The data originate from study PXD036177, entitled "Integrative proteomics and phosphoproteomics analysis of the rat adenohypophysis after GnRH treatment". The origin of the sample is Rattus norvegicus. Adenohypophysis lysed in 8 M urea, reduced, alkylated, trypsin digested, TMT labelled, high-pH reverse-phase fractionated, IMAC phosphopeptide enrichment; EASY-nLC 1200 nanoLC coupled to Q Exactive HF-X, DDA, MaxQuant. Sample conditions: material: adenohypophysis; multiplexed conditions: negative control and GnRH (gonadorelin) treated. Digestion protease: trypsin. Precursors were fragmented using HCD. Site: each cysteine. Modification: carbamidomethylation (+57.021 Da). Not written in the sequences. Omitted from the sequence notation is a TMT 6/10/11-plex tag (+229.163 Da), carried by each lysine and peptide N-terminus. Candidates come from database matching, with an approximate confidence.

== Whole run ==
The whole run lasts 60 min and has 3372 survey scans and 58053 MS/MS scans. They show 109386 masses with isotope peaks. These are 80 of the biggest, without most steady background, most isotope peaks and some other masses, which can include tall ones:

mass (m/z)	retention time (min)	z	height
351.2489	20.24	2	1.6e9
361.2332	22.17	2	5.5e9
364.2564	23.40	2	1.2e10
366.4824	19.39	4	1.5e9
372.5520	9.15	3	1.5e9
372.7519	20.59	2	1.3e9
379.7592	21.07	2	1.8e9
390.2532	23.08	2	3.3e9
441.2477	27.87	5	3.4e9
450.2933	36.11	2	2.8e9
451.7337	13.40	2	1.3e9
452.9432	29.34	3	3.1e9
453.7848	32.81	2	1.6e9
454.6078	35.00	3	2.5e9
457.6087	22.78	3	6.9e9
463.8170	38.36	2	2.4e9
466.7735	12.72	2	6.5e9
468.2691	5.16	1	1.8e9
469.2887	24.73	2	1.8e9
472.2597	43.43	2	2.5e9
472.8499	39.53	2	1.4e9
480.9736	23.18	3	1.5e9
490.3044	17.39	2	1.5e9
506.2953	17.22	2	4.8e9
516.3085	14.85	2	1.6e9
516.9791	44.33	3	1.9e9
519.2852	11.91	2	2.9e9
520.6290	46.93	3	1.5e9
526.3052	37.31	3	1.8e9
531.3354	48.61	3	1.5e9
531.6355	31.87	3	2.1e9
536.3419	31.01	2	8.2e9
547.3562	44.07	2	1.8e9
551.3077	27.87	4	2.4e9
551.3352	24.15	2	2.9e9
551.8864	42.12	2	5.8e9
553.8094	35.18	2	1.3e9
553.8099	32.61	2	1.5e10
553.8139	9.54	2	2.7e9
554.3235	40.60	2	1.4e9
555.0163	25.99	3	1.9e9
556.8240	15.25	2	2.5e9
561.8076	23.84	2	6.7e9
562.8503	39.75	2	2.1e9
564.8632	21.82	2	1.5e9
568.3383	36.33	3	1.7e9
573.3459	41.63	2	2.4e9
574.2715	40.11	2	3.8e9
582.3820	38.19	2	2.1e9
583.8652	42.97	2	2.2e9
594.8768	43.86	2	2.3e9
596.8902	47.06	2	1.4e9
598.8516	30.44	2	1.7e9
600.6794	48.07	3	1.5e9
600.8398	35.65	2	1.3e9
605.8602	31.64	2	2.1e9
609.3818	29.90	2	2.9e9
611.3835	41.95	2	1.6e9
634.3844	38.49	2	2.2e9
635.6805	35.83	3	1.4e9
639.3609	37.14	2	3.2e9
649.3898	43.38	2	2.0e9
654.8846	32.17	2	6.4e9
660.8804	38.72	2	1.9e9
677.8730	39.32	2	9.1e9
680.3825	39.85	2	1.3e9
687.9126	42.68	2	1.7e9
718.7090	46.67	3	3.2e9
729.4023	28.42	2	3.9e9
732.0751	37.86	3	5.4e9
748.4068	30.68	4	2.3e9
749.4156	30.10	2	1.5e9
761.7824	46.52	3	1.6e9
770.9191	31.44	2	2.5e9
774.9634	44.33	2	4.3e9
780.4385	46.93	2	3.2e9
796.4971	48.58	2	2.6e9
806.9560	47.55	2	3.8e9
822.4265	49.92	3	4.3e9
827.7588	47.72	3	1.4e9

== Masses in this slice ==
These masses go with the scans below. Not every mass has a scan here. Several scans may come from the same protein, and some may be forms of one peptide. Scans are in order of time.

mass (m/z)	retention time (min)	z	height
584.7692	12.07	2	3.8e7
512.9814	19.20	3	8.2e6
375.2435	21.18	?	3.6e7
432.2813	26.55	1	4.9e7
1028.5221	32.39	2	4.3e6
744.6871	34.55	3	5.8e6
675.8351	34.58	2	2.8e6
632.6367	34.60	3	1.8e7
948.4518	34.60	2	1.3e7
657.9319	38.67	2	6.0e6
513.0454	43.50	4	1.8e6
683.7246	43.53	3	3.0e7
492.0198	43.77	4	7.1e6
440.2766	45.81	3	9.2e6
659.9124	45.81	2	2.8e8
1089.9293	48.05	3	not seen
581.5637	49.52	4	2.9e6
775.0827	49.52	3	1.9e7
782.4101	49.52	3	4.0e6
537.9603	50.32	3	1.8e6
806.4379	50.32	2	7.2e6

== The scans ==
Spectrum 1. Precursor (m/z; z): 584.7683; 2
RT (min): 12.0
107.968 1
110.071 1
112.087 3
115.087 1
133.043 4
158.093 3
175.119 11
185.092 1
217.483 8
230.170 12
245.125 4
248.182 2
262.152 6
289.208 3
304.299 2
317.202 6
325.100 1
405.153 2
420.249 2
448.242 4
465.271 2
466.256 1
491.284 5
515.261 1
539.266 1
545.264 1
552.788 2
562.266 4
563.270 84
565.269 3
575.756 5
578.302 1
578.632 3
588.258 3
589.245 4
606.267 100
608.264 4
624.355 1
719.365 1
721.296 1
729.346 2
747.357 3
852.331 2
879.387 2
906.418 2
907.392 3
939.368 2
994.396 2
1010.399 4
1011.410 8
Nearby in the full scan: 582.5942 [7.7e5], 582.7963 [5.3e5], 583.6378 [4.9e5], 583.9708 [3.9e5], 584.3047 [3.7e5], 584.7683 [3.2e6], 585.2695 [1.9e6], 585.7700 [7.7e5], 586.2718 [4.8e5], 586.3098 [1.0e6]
Top candidate: SMDPSCSR
Match probability: 99%
Fragment annotation:
- y1, 175.119
- y2, 262.152
- y5, 606.267
- y6, 721.296
- y7, 852.331
- b1, 317.202
- b2, 448.242
- b3, 563.270
- b5, 747.357
- b6, 907.392
- y1-17, 158.093
- y2-17, 245.125
- y3-17, 405.153
- y5-18, 588.258
- y5-17, 589.245
- b3-18, 545.264
- b5-18, 729.346
- a1, 289.208
- a2, 420.249
- a5, 719.365
- a6, 879.387
- precursor-18(2+), 575.756
- internal PS, 185.092
- imm(R-17), 112.087
- imm(C(cam)), 133.043
- whole tag, 230.170

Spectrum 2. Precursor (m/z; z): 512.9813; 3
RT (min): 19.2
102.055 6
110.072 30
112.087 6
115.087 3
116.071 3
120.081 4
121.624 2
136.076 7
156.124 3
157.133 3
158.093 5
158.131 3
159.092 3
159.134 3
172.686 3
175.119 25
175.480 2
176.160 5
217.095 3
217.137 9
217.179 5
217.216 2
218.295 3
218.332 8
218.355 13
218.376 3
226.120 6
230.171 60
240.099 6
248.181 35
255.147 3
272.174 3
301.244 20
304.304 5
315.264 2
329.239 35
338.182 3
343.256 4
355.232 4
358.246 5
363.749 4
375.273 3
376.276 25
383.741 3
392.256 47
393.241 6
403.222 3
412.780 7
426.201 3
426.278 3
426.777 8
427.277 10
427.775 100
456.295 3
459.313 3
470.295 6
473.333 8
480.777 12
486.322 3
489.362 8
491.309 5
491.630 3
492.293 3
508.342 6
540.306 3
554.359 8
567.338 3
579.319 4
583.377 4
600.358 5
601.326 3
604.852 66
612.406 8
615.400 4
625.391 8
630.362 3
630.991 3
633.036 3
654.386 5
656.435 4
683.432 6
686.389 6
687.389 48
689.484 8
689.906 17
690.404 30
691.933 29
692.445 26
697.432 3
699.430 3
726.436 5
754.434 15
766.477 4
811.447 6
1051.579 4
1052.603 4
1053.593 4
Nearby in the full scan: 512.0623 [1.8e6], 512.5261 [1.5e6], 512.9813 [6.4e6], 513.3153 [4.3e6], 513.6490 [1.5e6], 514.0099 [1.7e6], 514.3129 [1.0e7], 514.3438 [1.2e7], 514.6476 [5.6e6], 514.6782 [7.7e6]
Top candidate: VPQAEGPPKR
Match probability: 98%
Fragment annotation:
- y1, 175.119
- y4(2+), 363.749
- y5(2+), 392.256
- y7(2+), 492.293
- y9(2+), 604.852
- b1, 329.239
- b3, 554.359
- b4, 625.391
- b5, 754.434
- b6, 811.447
- y1-17, 158.093
- y3-17, 612.406
- y4-17(2+), 355.232
- y5-17, 766.477
- y5-17(2+), 383.741
- a1, 301.244
- a5, 726.436
- internal PQAE, 426.201
- imm(E), 102.055
- imm(R-17), 112.087
- whole tag, 230.171

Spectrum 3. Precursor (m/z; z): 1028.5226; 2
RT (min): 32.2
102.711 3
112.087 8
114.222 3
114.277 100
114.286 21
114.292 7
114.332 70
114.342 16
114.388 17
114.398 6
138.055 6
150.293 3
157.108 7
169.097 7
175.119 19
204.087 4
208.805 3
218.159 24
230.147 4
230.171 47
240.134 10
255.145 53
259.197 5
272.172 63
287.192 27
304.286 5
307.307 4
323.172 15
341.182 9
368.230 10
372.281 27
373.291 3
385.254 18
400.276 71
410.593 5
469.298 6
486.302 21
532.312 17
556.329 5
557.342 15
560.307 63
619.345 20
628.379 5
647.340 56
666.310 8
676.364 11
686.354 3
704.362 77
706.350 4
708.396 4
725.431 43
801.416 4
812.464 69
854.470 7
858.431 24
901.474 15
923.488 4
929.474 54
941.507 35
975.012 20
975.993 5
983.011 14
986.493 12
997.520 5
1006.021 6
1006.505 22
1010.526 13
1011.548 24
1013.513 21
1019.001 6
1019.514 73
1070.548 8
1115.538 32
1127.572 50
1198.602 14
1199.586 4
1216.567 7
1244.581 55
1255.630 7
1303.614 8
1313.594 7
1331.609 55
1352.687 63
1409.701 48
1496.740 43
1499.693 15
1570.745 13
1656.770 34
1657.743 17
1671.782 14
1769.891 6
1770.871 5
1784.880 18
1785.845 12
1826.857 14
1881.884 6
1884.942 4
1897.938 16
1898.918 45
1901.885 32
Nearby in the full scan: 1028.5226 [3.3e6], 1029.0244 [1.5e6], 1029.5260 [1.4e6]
Top candidate: GLCSGPGAGEESPAATLPR
Match probability: 99%
Fragment annotation:
- y1, 175.119
- y2, 272.172
- y3, 385.254
- y4, 486.302
- y5, 557.342
- y6, 628.379
- y7, 725.431
- y8, 812.464
- y9, 941.507
- y10, 1070.548
- y11, 1127.572
- y12, 1198.602
- y13, 1255.630
- y14, 1352.687
- y15, 1409.701
- y16, 1496.740
- y17, 1656.770
- b1, 287.192
- b2, 400.276
- b3, 560.307
- b4, 647.340
- b5, 704.362
- b6, 801.416
- b7, 858.431
- b8, 929.474
- b9, 986.493
- b10, 1115.538
- b11, 1244.581
- b12, 1331.609
- b14, 1499.693
- b15, 1570.745
- b16, 1671.782
- b17, 1784.880
- y1-18, 157.108
- y2-17, 255.145
- y3-17, 368.230
- y9-18, 923.488
- b5-18, 686.354
- b12-18, 1313.594
- a1, 259.197
- a2, 372.281
- a3, 532.312
- a4, 619.345
- a5, 676.364
- a8, 901.474
- a12, 1303.614
- precursor-18(2+), 1019.514
- internal PA, 169.097
- internal PAA, 240.134
- internal PAAT, 341.182
- imm(R-17), 112.087
- whole tag, 230.171

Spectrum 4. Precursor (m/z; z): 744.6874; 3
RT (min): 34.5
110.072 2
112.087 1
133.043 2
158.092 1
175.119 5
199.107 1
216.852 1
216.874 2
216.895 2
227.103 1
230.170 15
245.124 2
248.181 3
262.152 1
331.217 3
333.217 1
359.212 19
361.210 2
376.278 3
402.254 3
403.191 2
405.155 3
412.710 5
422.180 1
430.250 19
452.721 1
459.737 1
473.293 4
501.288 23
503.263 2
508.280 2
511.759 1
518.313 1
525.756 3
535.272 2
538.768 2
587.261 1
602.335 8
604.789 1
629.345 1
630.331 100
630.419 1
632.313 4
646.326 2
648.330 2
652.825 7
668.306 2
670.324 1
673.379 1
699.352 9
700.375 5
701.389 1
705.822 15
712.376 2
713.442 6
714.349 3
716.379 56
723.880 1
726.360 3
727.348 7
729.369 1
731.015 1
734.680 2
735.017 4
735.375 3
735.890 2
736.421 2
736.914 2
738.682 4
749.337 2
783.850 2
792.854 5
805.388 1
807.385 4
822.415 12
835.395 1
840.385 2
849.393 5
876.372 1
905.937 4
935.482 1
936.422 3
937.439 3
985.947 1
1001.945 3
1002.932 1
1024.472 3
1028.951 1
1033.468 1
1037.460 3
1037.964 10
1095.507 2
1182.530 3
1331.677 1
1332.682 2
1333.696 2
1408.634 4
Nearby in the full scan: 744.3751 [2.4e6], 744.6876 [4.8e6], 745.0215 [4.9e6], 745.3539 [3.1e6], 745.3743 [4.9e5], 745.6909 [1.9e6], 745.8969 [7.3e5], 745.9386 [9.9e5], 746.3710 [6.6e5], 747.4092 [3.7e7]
Top candidate: MFCRPESASDSSLLCSR
Match probability: 99%
Fragment annotation:
- y1, 175.119
- y2, 262.152
- y3, 422.180
- y4, 535.272
- y6, 735.375
- y7, 822.415
- y8, 937.439
- y9, 1024.472
- y10, 1095.507
- y11, 1182.530
- y13, 1408.634
- y16(2+), 936.422
- b1, 361.210
- b2, 508.280
- b3, 668.306
- b4(2+), 412.710
- b6(2+), 525.756
- b8(2+), 604.789
- b10(2+), 705.822
- b11(2+), 749.337
- b12(2+), 792.854
- b13(2+), 849.393
- b14(2+), 905.937
- b15(2+), 985.947
- y1-17, 158.092
- y2-17, 245.124
- y3-17, 405.155
- y5-18, 630.331
- y7-17, 805.388
- y7-17(2+), 403.191
- b4-17, 807.385
- b5-17(2+), 452.721
- b6-17, 1033.468
- b12-18(2+), 783.850
- b13-18(2+), 840.385
- a1, 333.217
- precursor-18(3+), 738.682
- internal PE-28, 199.107
- internal PE, 227.103
- imm(R-17), 112.087
- imm(C(cam)), 133.043
- whole tag, 230.170

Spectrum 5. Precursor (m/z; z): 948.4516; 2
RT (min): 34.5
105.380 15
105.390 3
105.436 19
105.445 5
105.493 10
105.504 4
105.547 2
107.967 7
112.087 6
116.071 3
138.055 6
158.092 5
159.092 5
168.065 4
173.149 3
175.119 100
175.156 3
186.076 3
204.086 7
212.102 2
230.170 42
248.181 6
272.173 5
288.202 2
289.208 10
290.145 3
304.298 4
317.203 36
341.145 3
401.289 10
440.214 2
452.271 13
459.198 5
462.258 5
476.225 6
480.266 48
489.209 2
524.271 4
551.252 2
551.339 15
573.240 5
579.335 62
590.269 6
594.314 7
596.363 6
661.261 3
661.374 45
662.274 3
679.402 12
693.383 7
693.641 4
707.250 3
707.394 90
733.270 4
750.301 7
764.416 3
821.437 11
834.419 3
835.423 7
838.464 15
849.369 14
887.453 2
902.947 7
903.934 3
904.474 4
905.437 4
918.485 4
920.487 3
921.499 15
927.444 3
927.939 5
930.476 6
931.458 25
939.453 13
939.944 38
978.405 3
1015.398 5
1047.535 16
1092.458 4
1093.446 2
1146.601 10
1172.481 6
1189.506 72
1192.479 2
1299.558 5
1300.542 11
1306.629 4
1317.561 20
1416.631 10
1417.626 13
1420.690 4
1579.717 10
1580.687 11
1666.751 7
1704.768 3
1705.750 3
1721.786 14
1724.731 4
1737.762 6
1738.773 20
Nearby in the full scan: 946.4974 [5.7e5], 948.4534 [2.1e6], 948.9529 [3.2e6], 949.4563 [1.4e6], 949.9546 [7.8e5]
Top candidate: SYVQPNEVCNWDR
Match probability: 99%
Fragment annotation:
- y1, 175.119
- y2, 290.145
- y3, 476.225
- y4, 590.269
- y5, 750.301
- y6, 849.369
- y7, 978.405
- y8, 1092.458
- y9, 1189.506
- y10, 1317.561
- y11, 1416.631
- b1, 317.203
- b2, 480.266
- b3, 579.335
- b4, 707.394
- b6, 918.485
- b7, 1047.535
- b8, 1146.601
- b9, 1306.629
- b10, 1420.690
- b12, 1721.786
- y1-17, 158.092
- y3-17, 459.198
- y4-17, 573.240
- y5-17, 733.270
- y9-17, 1172.481
- y10-18, 1299.558
- y10-17, 1300.542
- b2-18, 462.258
- b12-17, 1704.768
- a1, 289.208
- a2, 452.271
- a3, 551.339
- a4, 679.402
- precursor-18(2+), 939.453
- precursor-17(2+), 939.944
- internal PN, 212.102
- internal PNE, 341.145
- internal PNEV, 440.214
- imm(R-17), 112.087
- imm(W), 159.092
- whole tag, 230.170
- y11 isotope, 1417.626

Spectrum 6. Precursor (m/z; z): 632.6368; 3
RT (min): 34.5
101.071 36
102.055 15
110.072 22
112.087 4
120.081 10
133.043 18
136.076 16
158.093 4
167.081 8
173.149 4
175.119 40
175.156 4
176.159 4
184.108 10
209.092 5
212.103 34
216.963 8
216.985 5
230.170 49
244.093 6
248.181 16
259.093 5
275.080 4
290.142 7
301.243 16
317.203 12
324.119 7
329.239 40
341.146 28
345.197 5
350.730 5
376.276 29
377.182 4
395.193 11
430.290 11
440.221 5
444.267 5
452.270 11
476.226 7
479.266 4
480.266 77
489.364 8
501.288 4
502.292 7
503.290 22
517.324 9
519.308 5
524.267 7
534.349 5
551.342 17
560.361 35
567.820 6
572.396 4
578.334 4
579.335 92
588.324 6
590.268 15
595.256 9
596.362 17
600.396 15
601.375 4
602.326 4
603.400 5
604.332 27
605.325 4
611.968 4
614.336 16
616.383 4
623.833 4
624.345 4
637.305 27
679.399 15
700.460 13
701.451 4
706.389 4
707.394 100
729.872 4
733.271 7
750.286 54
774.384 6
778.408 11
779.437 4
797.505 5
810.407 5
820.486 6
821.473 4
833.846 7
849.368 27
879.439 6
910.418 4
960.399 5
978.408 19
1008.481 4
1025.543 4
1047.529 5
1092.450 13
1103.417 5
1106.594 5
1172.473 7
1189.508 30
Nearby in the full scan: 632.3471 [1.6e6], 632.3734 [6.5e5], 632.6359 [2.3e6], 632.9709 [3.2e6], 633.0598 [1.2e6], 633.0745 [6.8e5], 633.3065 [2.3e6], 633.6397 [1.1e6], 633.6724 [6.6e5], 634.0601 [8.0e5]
The same neutral mass as scan 5, at another charge and at about the same time. The peaks in common include scan 5's y1, y2, y3, y4, y6, y7, y8 and y9.
Top candidate: SYVQPNEVCNWDR
Match probability: 99%
Fragment annotation:
- y1, 175.119
- y2, 290.142
- y3, 476.226
- y4, 590.268
- y6, 849.368
- y7, 978.408
- y8, 1092.450
- y9, 1189.508
- y9(2+), 595.256
- b1, 317.203
- b2, 480.266
- b3, 579.335
- b4, 707.394
- b7, 1047.529
- y1-17, 158.093
- y5-17, 733.271
- y7-18, 960.399
- y9-17, 1172.473
- a2, 452.270
- a3, 551.342
- a4, 679.399
- internal PN-28, 184.108
- internal PN, 212.103
- internal NE, 244.093
- internal CN, 275.080
- internal PNE, 341.146
- imm(Q), 101.071
- imm(E), 102.055
- imm(R-17), 112.087
- imm(C(cam)), 133.043
- imm(Y), 136.076
- whole tag, 230.170

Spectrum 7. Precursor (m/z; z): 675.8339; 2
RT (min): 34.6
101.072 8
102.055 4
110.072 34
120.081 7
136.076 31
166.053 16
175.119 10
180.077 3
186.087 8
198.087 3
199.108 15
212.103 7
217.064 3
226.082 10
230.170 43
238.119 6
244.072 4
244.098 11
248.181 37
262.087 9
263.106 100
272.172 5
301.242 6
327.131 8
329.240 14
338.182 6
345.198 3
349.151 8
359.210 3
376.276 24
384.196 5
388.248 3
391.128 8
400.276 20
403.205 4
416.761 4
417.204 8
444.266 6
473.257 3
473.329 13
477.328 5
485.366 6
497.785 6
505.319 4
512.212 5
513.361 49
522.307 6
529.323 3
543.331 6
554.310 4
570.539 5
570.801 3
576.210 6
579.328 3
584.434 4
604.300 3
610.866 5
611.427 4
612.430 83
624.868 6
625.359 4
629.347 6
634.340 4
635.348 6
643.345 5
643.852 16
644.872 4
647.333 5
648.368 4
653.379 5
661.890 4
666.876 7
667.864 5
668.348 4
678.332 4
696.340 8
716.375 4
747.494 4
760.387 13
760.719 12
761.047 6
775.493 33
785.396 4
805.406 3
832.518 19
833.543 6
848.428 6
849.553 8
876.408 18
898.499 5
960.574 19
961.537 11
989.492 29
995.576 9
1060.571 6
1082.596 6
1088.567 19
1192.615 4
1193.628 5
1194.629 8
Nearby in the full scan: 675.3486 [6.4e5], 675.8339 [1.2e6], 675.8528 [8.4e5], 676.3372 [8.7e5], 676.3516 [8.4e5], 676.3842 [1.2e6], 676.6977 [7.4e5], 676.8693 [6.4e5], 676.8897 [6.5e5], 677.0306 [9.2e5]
Top candidate: VDGQSCLVPM(ox)
Match probability: 98%
Fragment annotation:
- y1, 166.053
- y2, 263.106
- b1, 329.240
- b2, 444.266
- b4, 629.347
- b5, 716.375
- b6, 876.408
- b7, 989.492
- b8, 1088.567
- y1-64, 102.055
- y2-64, 199.108
- a1, 301.242
- a8, 1060.571
- imm(Q), 101.072
- whole tag, 230.170

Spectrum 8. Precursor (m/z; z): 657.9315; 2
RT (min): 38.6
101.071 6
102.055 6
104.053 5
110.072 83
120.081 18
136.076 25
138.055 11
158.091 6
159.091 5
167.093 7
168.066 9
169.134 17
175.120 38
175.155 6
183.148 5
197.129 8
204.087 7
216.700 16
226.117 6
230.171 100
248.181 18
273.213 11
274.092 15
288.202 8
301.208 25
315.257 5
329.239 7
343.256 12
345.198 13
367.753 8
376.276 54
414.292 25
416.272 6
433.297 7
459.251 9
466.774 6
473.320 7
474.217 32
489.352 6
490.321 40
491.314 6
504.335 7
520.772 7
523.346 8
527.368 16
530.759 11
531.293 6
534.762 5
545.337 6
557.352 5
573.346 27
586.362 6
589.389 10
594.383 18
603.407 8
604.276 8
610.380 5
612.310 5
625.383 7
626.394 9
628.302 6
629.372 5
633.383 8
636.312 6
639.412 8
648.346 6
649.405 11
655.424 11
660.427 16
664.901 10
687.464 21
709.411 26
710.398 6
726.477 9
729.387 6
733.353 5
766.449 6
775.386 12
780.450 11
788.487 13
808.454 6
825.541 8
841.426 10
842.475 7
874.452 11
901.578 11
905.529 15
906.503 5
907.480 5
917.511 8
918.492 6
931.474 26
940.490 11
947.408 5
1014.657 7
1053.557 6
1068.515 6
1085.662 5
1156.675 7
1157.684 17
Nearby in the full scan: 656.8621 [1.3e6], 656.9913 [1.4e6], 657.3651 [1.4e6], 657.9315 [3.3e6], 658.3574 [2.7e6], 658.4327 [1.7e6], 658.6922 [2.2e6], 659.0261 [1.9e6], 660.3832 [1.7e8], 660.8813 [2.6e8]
Top candidate: ALLQAVNK
Match probability: 99%
Fragment annotation:
- y1, 376.276
- y2, 490.321
- y3, 589.389
- y4, 660.427
- y5, 788.487
- y6, 901.578
- y7, 1014.657
- b1, 301.208
- b2, 414.292
- b5, 726.477
- b6, 825.541
- a1, 273.213
- imm(Q), 101.071
- whole tag, 230.171

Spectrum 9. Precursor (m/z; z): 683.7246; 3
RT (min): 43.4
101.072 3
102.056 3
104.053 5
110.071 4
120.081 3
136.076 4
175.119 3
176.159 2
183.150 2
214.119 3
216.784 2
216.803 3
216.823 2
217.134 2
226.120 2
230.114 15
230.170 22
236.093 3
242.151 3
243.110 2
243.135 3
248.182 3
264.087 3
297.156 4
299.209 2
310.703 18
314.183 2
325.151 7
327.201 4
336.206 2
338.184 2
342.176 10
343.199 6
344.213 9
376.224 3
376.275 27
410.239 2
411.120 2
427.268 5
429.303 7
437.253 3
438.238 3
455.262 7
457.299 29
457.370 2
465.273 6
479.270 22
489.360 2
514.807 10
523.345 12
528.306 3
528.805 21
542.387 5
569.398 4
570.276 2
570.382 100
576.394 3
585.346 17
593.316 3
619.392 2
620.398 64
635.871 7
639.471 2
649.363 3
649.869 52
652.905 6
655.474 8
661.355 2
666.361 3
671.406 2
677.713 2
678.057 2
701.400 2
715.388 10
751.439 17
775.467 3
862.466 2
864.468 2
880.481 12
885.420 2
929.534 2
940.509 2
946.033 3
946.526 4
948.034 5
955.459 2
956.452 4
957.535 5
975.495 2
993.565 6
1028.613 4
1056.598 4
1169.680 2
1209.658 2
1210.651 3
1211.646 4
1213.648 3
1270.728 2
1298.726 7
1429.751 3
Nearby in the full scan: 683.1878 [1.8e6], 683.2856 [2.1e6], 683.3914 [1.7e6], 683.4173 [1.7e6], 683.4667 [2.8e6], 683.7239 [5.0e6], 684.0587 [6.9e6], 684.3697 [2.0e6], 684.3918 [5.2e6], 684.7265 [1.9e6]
Top candidate: RVGEGTQVLEMPFK
Match probability: 99%
Fragment annotation:
- y1, 376.275
- y2, 523.345
- y3, 620.398
- y3(2+), 310.703
- y4, 751.439
- y4(2+), 376.224
- y5, 880.481
- y6, 993.565
- b4, 671.406
- b4(2+), 336.206
- b7, 957.535
- b7(2+), 479.270
- b8, 1056.598
- b8(2+), 528.805
- b9, 1169.680
- b9(2+), 585.346
- b10, 1298.726
- b10(2+), 649.869
- b11(2+), 715.388
- y5-18, 862.466
- b4-18(2+), 327.201
- b7-17, 940.509
- a7, 929.534
- a8, 1028.613
- a10, 1270.728
- internal TQ, 230.114
- internal LE, 243.135
- imm(Q), 101.072
- imm(E), 102.056
- imm(M), 104.053
- imm(F), 120.081
- whole tag, 230.170

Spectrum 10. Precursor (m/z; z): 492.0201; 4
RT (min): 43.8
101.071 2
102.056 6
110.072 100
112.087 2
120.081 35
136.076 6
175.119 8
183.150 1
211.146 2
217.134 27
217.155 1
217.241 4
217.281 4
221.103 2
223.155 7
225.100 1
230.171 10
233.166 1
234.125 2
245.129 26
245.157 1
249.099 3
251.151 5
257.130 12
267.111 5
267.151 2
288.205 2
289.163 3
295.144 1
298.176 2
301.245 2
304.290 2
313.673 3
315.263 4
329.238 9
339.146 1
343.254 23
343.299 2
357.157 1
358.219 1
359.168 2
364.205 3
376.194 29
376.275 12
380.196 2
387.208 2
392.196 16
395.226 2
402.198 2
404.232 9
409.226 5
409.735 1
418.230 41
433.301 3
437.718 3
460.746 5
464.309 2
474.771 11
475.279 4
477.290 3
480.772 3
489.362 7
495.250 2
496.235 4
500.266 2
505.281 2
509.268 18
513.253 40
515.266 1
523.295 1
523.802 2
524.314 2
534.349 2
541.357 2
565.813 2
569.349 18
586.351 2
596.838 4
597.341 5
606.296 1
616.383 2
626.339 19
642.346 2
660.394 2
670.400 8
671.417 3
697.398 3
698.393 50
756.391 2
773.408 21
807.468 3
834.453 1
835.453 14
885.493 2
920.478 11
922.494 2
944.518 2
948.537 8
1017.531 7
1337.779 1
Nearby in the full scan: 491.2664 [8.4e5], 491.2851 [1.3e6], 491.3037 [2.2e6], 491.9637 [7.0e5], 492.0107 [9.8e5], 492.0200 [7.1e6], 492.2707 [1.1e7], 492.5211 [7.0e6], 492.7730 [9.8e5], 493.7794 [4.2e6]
Top candidate: LPEEHIPFFLHSNR
Match probability: 99%
Fragment annotation:
- y1, 175.119
- y2, 289.163
- y3, 376.194
- y4, 513.253
- y4(2+), 257.130
- y5, 626.339
- y5(2+), 313.673
- y6, 773.408
- y6(2+), 387.208
- y7, 920.478
- y7(2+), 460.746
- y8, 1017.531
- y8(2+), 509.268
- y9(2+), 565.813
- b1, 343.254
- b3, 569.349
- b4, 698.393
- b5, 835.453
- b5(2+), 418.230
- b6, 948.537
- b6(2+), 474.771
- b7(2+), 523.295
- b8(2+), 596.838
- y3-17, 359.168
- y4-18, 495.250
- y4-17, 496.235
- y8-18(2+), 500.266
- b5-18(2+), 409.226
- a1, 315.263
- a3, 541.357
- a4, 670.400
- internal IP-28, 183.150
- internal IP, 211.146
- internal PF-28, 217.134
- internal HI-28, 223.155
- internal HS, 225.100
- internal PF, 245.129
- internal EH-18, 249.099
- internal HI, 251.151
- internal EH, 267.111
- internal FF-28, 267.151
- internal FF, 295.144
- internal EHI, 380.196
- internal PFF, 392.196
- internal IPFF, 505.281
- imm(E), 102.056
- imm(H), 110.072
- imm(R-17), 112.087
- imm(F), 120.081
- whole tag, 230.171
- b8(2+) isotope, 597.341

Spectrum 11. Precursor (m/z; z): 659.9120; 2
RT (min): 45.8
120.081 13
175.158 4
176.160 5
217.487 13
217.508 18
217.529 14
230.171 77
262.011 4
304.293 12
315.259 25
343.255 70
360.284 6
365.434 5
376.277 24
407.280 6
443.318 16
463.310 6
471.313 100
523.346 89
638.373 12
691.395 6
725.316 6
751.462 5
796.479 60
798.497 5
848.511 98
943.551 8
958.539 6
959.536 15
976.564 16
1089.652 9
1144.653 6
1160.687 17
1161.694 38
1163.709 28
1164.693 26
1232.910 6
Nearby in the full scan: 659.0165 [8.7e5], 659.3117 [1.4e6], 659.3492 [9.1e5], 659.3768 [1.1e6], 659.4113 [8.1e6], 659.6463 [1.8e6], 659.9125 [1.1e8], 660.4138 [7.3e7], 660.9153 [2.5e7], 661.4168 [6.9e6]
Top candidate: LQPLDFK
Match probability: 99%
Fragment annotation:
- y1, 376.277
- y2, 523.346
- y3, 638.373
- y4, 751.462
- y5, 848.511
- y6, 976.564
- b1, 343.255
- b2, 471.313
- b5, 796.479
- b6, 943.551
- y6-17, 959.536
- a1, 315.259
- a2, 443.318
- imm(F), 120.081
- whole tag, 230.171

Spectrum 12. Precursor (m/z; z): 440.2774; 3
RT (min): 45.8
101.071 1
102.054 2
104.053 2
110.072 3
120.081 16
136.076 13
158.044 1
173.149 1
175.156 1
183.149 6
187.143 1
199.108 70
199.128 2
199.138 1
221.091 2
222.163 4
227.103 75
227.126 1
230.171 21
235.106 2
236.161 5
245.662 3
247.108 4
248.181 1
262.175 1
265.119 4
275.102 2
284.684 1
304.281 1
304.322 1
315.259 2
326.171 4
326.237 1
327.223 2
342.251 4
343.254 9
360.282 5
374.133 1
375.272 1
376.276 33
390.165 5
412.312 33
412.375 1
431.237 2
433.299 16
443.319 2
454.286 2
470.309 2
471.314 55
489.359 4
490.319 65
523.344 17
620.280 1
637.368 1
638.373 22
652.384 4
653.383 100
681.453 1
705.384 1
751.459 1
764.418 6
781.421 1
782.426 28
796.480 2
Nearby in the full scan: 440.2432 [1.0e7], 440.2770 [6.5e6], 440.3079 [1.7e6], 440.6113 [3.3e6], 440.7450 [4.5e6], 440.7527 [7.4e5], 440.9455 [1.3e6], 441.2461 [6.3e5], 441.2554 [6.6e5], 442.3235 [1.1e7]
Same neutral mass as scan 11, in a different charge state and at about the same time. Shared peaks include scan 11's b1, b2, b5, y1, y2, y3 and y4.
Top candidate: LQPLDFK
Match probability: 99%
Fragment annotation:
- y1, 376.276
- y2, 523.344
- y2(2+), 262.175
- y3, 638.373
- y4, 751.459
- b1, 343.254
- b2, 471.314
- b4, 681.453
- b5, 796.480
- b2-17, 454.286
- a1, 315.259
- a2, 443.319
- internal PLD, 326.171
- imm(Q), 101.071
- imm(F), 120.081
- whole tag, 230.171

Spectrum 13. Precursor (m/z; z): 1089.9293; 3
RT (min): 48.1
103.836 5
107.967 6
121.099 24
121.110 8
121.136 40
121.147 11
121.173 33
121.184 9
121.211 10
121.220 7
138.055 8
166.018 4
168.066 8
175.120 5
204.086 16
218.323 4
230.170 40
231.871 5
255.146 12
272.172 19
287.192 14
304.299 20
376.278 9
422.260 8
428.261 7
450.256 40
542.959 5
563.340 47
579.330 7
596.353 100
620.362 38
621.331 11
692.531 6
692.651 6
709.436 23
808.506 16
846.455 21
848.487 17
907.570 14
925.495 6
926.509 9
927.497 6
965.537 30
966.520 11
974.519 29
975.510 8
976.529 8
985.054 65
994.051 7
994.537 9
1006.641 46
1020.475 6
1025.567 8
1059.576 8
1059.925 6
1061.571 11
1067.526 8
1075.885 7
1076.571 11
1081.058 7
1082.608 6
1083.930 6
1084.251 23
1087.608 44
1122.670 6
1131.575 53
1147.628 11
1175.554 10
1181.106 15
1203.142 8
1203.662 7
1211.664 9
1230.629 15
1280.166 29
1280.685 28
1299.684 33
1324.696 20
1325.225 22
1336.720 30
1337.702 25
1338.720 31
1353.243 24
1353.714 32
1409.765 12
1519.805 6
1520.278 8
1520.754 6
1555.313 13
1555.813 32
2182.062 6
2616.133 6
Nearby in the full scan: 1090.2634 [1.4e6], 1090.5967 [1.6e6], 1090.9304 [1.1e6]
Top candidate: GYLGPEQLPDCLKGCDVVVIPAGVPR
Match probability: 99%
Fragment annotation:
- y1, 175.120
- y2, 272.172
- y4, 428.261
- y6, 596.353
- y7, 709.436
- y8, 808.506
- y9, 907.570
- y10, 1006.641
- y13, 1338.720
- y14(2+), 848.487
- y16(2+), 985.054
- y19(2+), 1147.628
- y20(2+), 1211.664
- y22(2+), 1324.696
- y23(2+), 1353.243
- y24(2+), 1409.765
- y25(3+), 994.537
- b1, 287.192
- b2, 450.256
- b3, 563.340
- b4, 620.362
- b6, 846.455
- b7, 974.519
- b8, 1087.608
- b10, 1299.684
- b13(2+), 965.537
- b14(2+), 994.051
- b16(2+), 1131.575
- b17(2+), 1181.106
- b18(2+), 1230.629
- b19(2+), 1280.166
- b20(2+), 1336.720
- y2-17, 255.146
- y6-17, 579.330
- y16-17(2+), 976.529
- y20-17(2+), 1203.142
- a2, 422.260
- precursor-18(3+), 1083.930
- precursor-17(3+), 1084.251
- whole tag, 230.170

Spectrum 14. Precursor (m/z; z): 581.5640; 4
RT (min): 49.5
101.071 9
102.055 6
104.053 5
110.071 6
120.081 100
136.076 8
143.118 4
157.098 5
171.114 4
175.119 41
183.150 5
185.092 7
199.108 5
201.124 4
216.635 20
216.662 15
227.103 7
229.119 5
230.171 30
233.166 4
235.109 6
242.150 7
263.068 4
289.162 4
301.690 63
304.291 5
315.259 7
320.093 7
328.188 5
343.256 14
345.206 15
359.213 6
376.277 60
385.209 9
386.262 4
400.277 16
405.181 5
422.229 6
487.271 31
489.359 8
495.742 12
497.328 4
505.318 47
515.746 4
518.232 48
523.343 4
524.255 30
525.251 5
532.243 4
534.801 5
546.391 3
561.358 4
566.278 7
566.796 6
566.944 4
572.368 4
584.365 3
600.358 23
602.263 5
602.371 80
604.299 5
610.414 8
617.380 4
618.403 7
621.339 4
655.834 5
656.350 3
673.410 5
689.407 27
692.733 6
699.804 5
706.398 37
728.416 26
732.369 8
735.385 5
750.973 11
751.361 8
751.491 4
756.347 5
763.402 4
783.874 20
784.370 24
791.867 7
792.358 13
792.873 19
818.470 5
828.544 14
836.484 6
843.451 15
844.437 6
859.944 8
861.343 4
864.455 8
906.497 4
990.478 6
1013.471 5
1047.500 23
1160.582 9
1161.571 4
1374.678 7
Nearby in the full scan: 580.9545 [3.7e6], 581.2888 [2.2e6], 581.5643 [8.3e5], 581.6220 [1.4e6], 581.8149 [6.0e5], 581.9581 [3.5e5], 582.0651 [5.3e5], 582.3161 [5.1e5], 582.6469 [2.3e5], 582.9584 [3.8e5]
Top candidate: EQLQDM(ox)GLVDLFSPEK
Match probability: 99%
Fragment annotation:
- y1, 376.277
- y2, 505.318
- y3, 602.371
- y3(2+), 301.690
- y4, 689.407
- y4(2+), 345.206
- b1, 359.213
- b2, 487.271
- b3, 600.358
- b4, 728.416
- b5, 843.451
- b6, 990.478
- b7, 1047.500
- b8, 1160.582
- b10, 1374.678
- y3-18, 584.365
- y5-18, 818.470
- a3, 572.368
- internal GL-28, 143.118
- internal SP-28, 157.098
- internal GL, 171.114
- internal SP, 185.092
- internal PE-28, 199.108
- internal DL-28, 201.124
- internal PE, 227.103
- internal DL, 229.119
- internal FS, 235.109
- internal QL, 242.150
- internal DM(ox)G, 320.093
- internal LVD, 328.188
- internal GLVD, 385.209
- imm(Q), 101.071
- imm(E), 102.055
- imm(M), 104.053
- imm(F), 120.081
- whole tag, 230.171

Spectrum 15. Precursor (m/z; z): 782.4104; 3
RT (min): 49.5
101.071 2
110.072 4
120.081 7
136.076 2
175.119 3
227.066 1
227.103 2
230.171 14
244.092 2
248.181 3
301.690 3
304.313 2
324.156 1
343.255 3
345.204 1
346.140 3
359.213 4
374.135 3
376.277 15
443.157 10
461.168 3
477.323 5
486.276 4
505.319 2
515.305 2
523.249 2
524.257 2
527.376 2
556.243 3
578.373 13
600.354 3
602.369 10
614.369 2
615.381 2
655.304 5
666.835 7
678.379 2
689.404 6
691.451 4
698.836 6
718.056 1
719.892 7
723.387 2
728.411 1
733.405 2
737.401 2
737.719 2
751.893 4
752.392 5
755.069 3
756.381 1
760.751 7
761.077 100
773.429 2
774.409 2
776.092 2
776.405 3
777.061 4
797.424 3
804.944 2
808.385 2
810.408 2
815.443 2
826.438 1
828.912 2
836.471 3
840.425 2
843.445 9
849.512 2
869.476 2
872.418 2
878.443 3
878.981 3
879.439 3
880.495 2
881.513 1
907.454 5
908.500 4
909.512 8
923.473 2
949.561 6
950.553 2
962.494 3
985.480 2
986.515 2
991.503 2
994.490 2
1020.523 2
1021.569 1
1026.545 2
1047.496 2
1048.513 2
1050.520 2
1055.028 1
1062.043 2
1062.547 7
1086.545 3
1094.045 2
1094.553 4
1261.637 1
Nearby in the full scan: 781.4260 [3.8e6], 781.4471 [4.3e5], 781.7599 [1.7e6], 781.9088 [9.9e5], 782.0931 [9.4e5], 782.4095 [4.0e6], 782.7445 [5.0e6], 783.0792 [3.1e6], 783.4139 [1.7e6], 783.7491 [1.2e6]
Relative to scan 14, this peptide measures about 21.98 Da heavier. Shared peaks include that scan's b5, b7, y1, y2, y3, y3(2+), y4 and y4(2+).
Top candidate: EQLQDM(ox)GLVDLFSPEK plus a sodium ion in place of a proton (+21.982 Da), site not determined
Match probability: 90%
Fragment annotation:
- y1, 376.277
- y2, 505.319
- y3, 602.369
- y3(2+), 301.690
- y4, 689.404
- y4(2+), 345.204
- y5, 836.471
- y6, 949.561
- y7, 1086.545
- y10(2+), 678.379
- y11(2+), 751.893
- b1, 359.213
- b3, 600.354
- b4, 728.411
- b5, 843.445
- b7, 1047.496
- y11-64(2+), 719.892
- y15-17(2+), 985.480
- a5, 815.443
- precursor-64(3+), 761.077
- precursor-18(3+), 776.405
- imm(Q), 101.071
- imm(F), 120.081
- whole tag, 230.171
- y11(2+) isotope, 752.392

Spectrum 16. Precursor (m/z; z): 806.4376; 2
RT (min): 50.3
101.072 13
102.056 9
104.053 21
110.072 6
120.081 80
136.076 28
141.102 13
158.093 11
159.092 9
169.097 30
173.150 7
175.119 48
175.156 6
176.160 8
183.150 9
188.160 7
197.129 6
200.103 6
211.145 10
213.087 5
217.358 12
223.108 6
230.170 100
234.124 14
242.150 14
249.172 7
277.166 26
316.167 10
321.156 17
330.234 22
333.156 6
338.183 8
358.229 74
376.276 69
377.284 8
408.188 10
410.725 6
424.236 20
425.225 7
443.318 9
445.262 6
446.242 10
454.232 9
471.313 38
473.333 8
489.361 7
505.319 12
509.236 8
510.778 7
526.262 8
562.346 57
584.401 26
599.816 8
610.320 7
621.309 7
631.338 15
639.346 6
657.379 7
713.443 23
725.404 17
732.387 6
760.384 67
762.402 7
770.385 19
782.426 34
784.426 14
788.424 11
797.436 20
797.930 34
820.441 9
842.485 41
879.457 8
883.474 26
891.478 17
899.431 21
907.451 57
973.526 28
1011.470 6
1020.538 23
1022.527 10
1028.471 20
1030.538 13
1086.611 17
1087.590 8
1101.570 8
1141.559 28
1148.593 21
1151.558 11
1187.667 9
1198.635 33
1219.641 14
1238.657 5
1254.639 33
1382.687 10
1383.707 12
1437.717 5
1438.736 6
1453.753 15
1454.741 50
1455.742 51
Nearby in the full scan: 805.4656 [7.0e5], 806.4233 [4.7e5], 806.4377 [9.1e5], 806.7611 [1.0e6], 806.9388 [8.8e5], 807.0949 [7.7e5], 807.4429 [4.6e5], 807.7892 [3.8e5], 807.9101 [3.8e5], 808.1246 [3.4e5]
Top candidate: QLLEEMLTSYR
Match probability: 99%
Fragment annotation:
- y1, 175.119
- y2, 338.183
- y4, 526.262
- y5, 639.346
- y6, 770.385
- y7, 899.431
- y8, 1028.471
- y9, 1141.559
- y10, 1254.639
- b1, 358.229
- b2, 471.313
- b3, 584.401
- b4, 713.443
- b5, 842.485
- b6, 973.526
- b7, 1086.611
- b8, 1187.667
- y1-17, 158.093
- y2-17, 321.156
- y3-17, 408.188
- y4-17, 509.236
- a1, 330.234
- a2, 443.318
- precursor-18(2+), 797.436
- precursor-17(2+), 797.930
- imm(Q), 101.072
- imm(E), 102.056
- imm(M), 104.053
- imm(Y), 136.076
- whole tag, 230.170
Likely also present: GGTWEFLQAPAFTGYGEK/3 at m/z 806.43, with y1 376.276, b3 445.262, y2 505.319, b4 631.338, y4 725.404, b5 760.384, y5 782.426, y6 883.474, b6 907.451, b7 1020.538, y7 1030.538, b8 1148.593, y9 1198.635, b9 1219.641

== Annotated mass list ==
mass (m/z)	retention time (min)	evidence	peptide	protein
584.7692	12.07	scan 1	SMDPSCSR	Myadm
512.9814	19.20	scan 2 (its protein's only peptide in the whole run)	VPQAEGPPKR	Scrib (rests on one peptide)
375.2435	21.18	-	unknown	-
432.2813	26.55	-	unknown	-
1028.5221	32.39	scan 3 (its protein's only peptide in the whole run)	GLCSGPGAGEESPAATLPR	Pgrmc2 (rests on one peptide)
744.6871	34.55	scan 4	MFCRPESASDSSLLCSR	Eogt
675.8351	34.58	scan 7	VDGQSCLVPM(ox)	Antithrombin-III (A6ID68)
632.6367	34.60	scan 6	SYVQPNEVCNWDR	Myadm
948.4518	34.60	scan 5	SYVQPNEVCNWDR	Myadm
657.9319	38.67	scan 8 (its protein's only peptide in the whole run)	ALLQAVNK	Pxmp4 (rests on one peptide)
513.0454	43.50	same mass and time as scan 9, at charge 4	RVGEGTQVLEMPFK	Antithrombin-III (A6ID68)
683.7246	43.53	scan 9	RVGEGTQVLEMPFK	Antithrombin-III (A6ID68)
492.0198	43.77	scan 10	LPEEHIPFFLHSNR	Eogt
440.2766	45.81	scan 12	LQPLDFK	Antithrombin-III (A6ID68)
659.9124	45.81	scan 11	LQPLDFK	Antithrombin-III (A6ID68)
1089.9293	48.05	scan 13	GYLGPEQLPDCLKGCDVVVIPAGVPR	Mdh2
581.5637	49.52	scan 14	EQLQDM(ox)GLVDLFSPEK	Antithrombin-III (A6ID68)
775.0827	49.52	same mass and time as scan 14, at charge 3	EQLQDM(ox)GLVDLFSPEK	Antithrombin-III (A6ID68)
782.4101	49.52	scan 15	EQLQDM(ox)GLVDLFSPEK plus a sodium ion in place of a proton (+21.982 Da), site not determined	Antithrombin-III (A6ID68)
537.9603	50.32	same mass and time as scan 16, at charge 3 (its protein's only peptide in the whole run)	QLLEEMLTSYR	Ppm1b (rests on one peptide)
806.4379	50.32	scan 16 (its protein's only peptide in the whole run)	QLLEEMLTSYR	Ppm1b (rests on one peptide)

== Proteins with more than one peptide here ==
- Scans 1, 5 and 6: 2 peptides of Myeloid-associated differentiation marker (Myadm, Q6VBQ5). These scans cover residues 268-288 of its 318 residues.
- Scans 4 and 10: 2 peptides of EGF domain-specific O-linked N-acetylglucosamine transferase (Eogt, Q5NDL0). These scans cover residues 42-55 and 133-149 of its 527 residues.
- Scans 7, 9, 11, 12, 14 and 15: 4 peptides of Antithrombin-III (rCG_45963, A6ID68). These scans cover residues 171-177, 243-252, 263-276 and 334-349 of its 433 residues.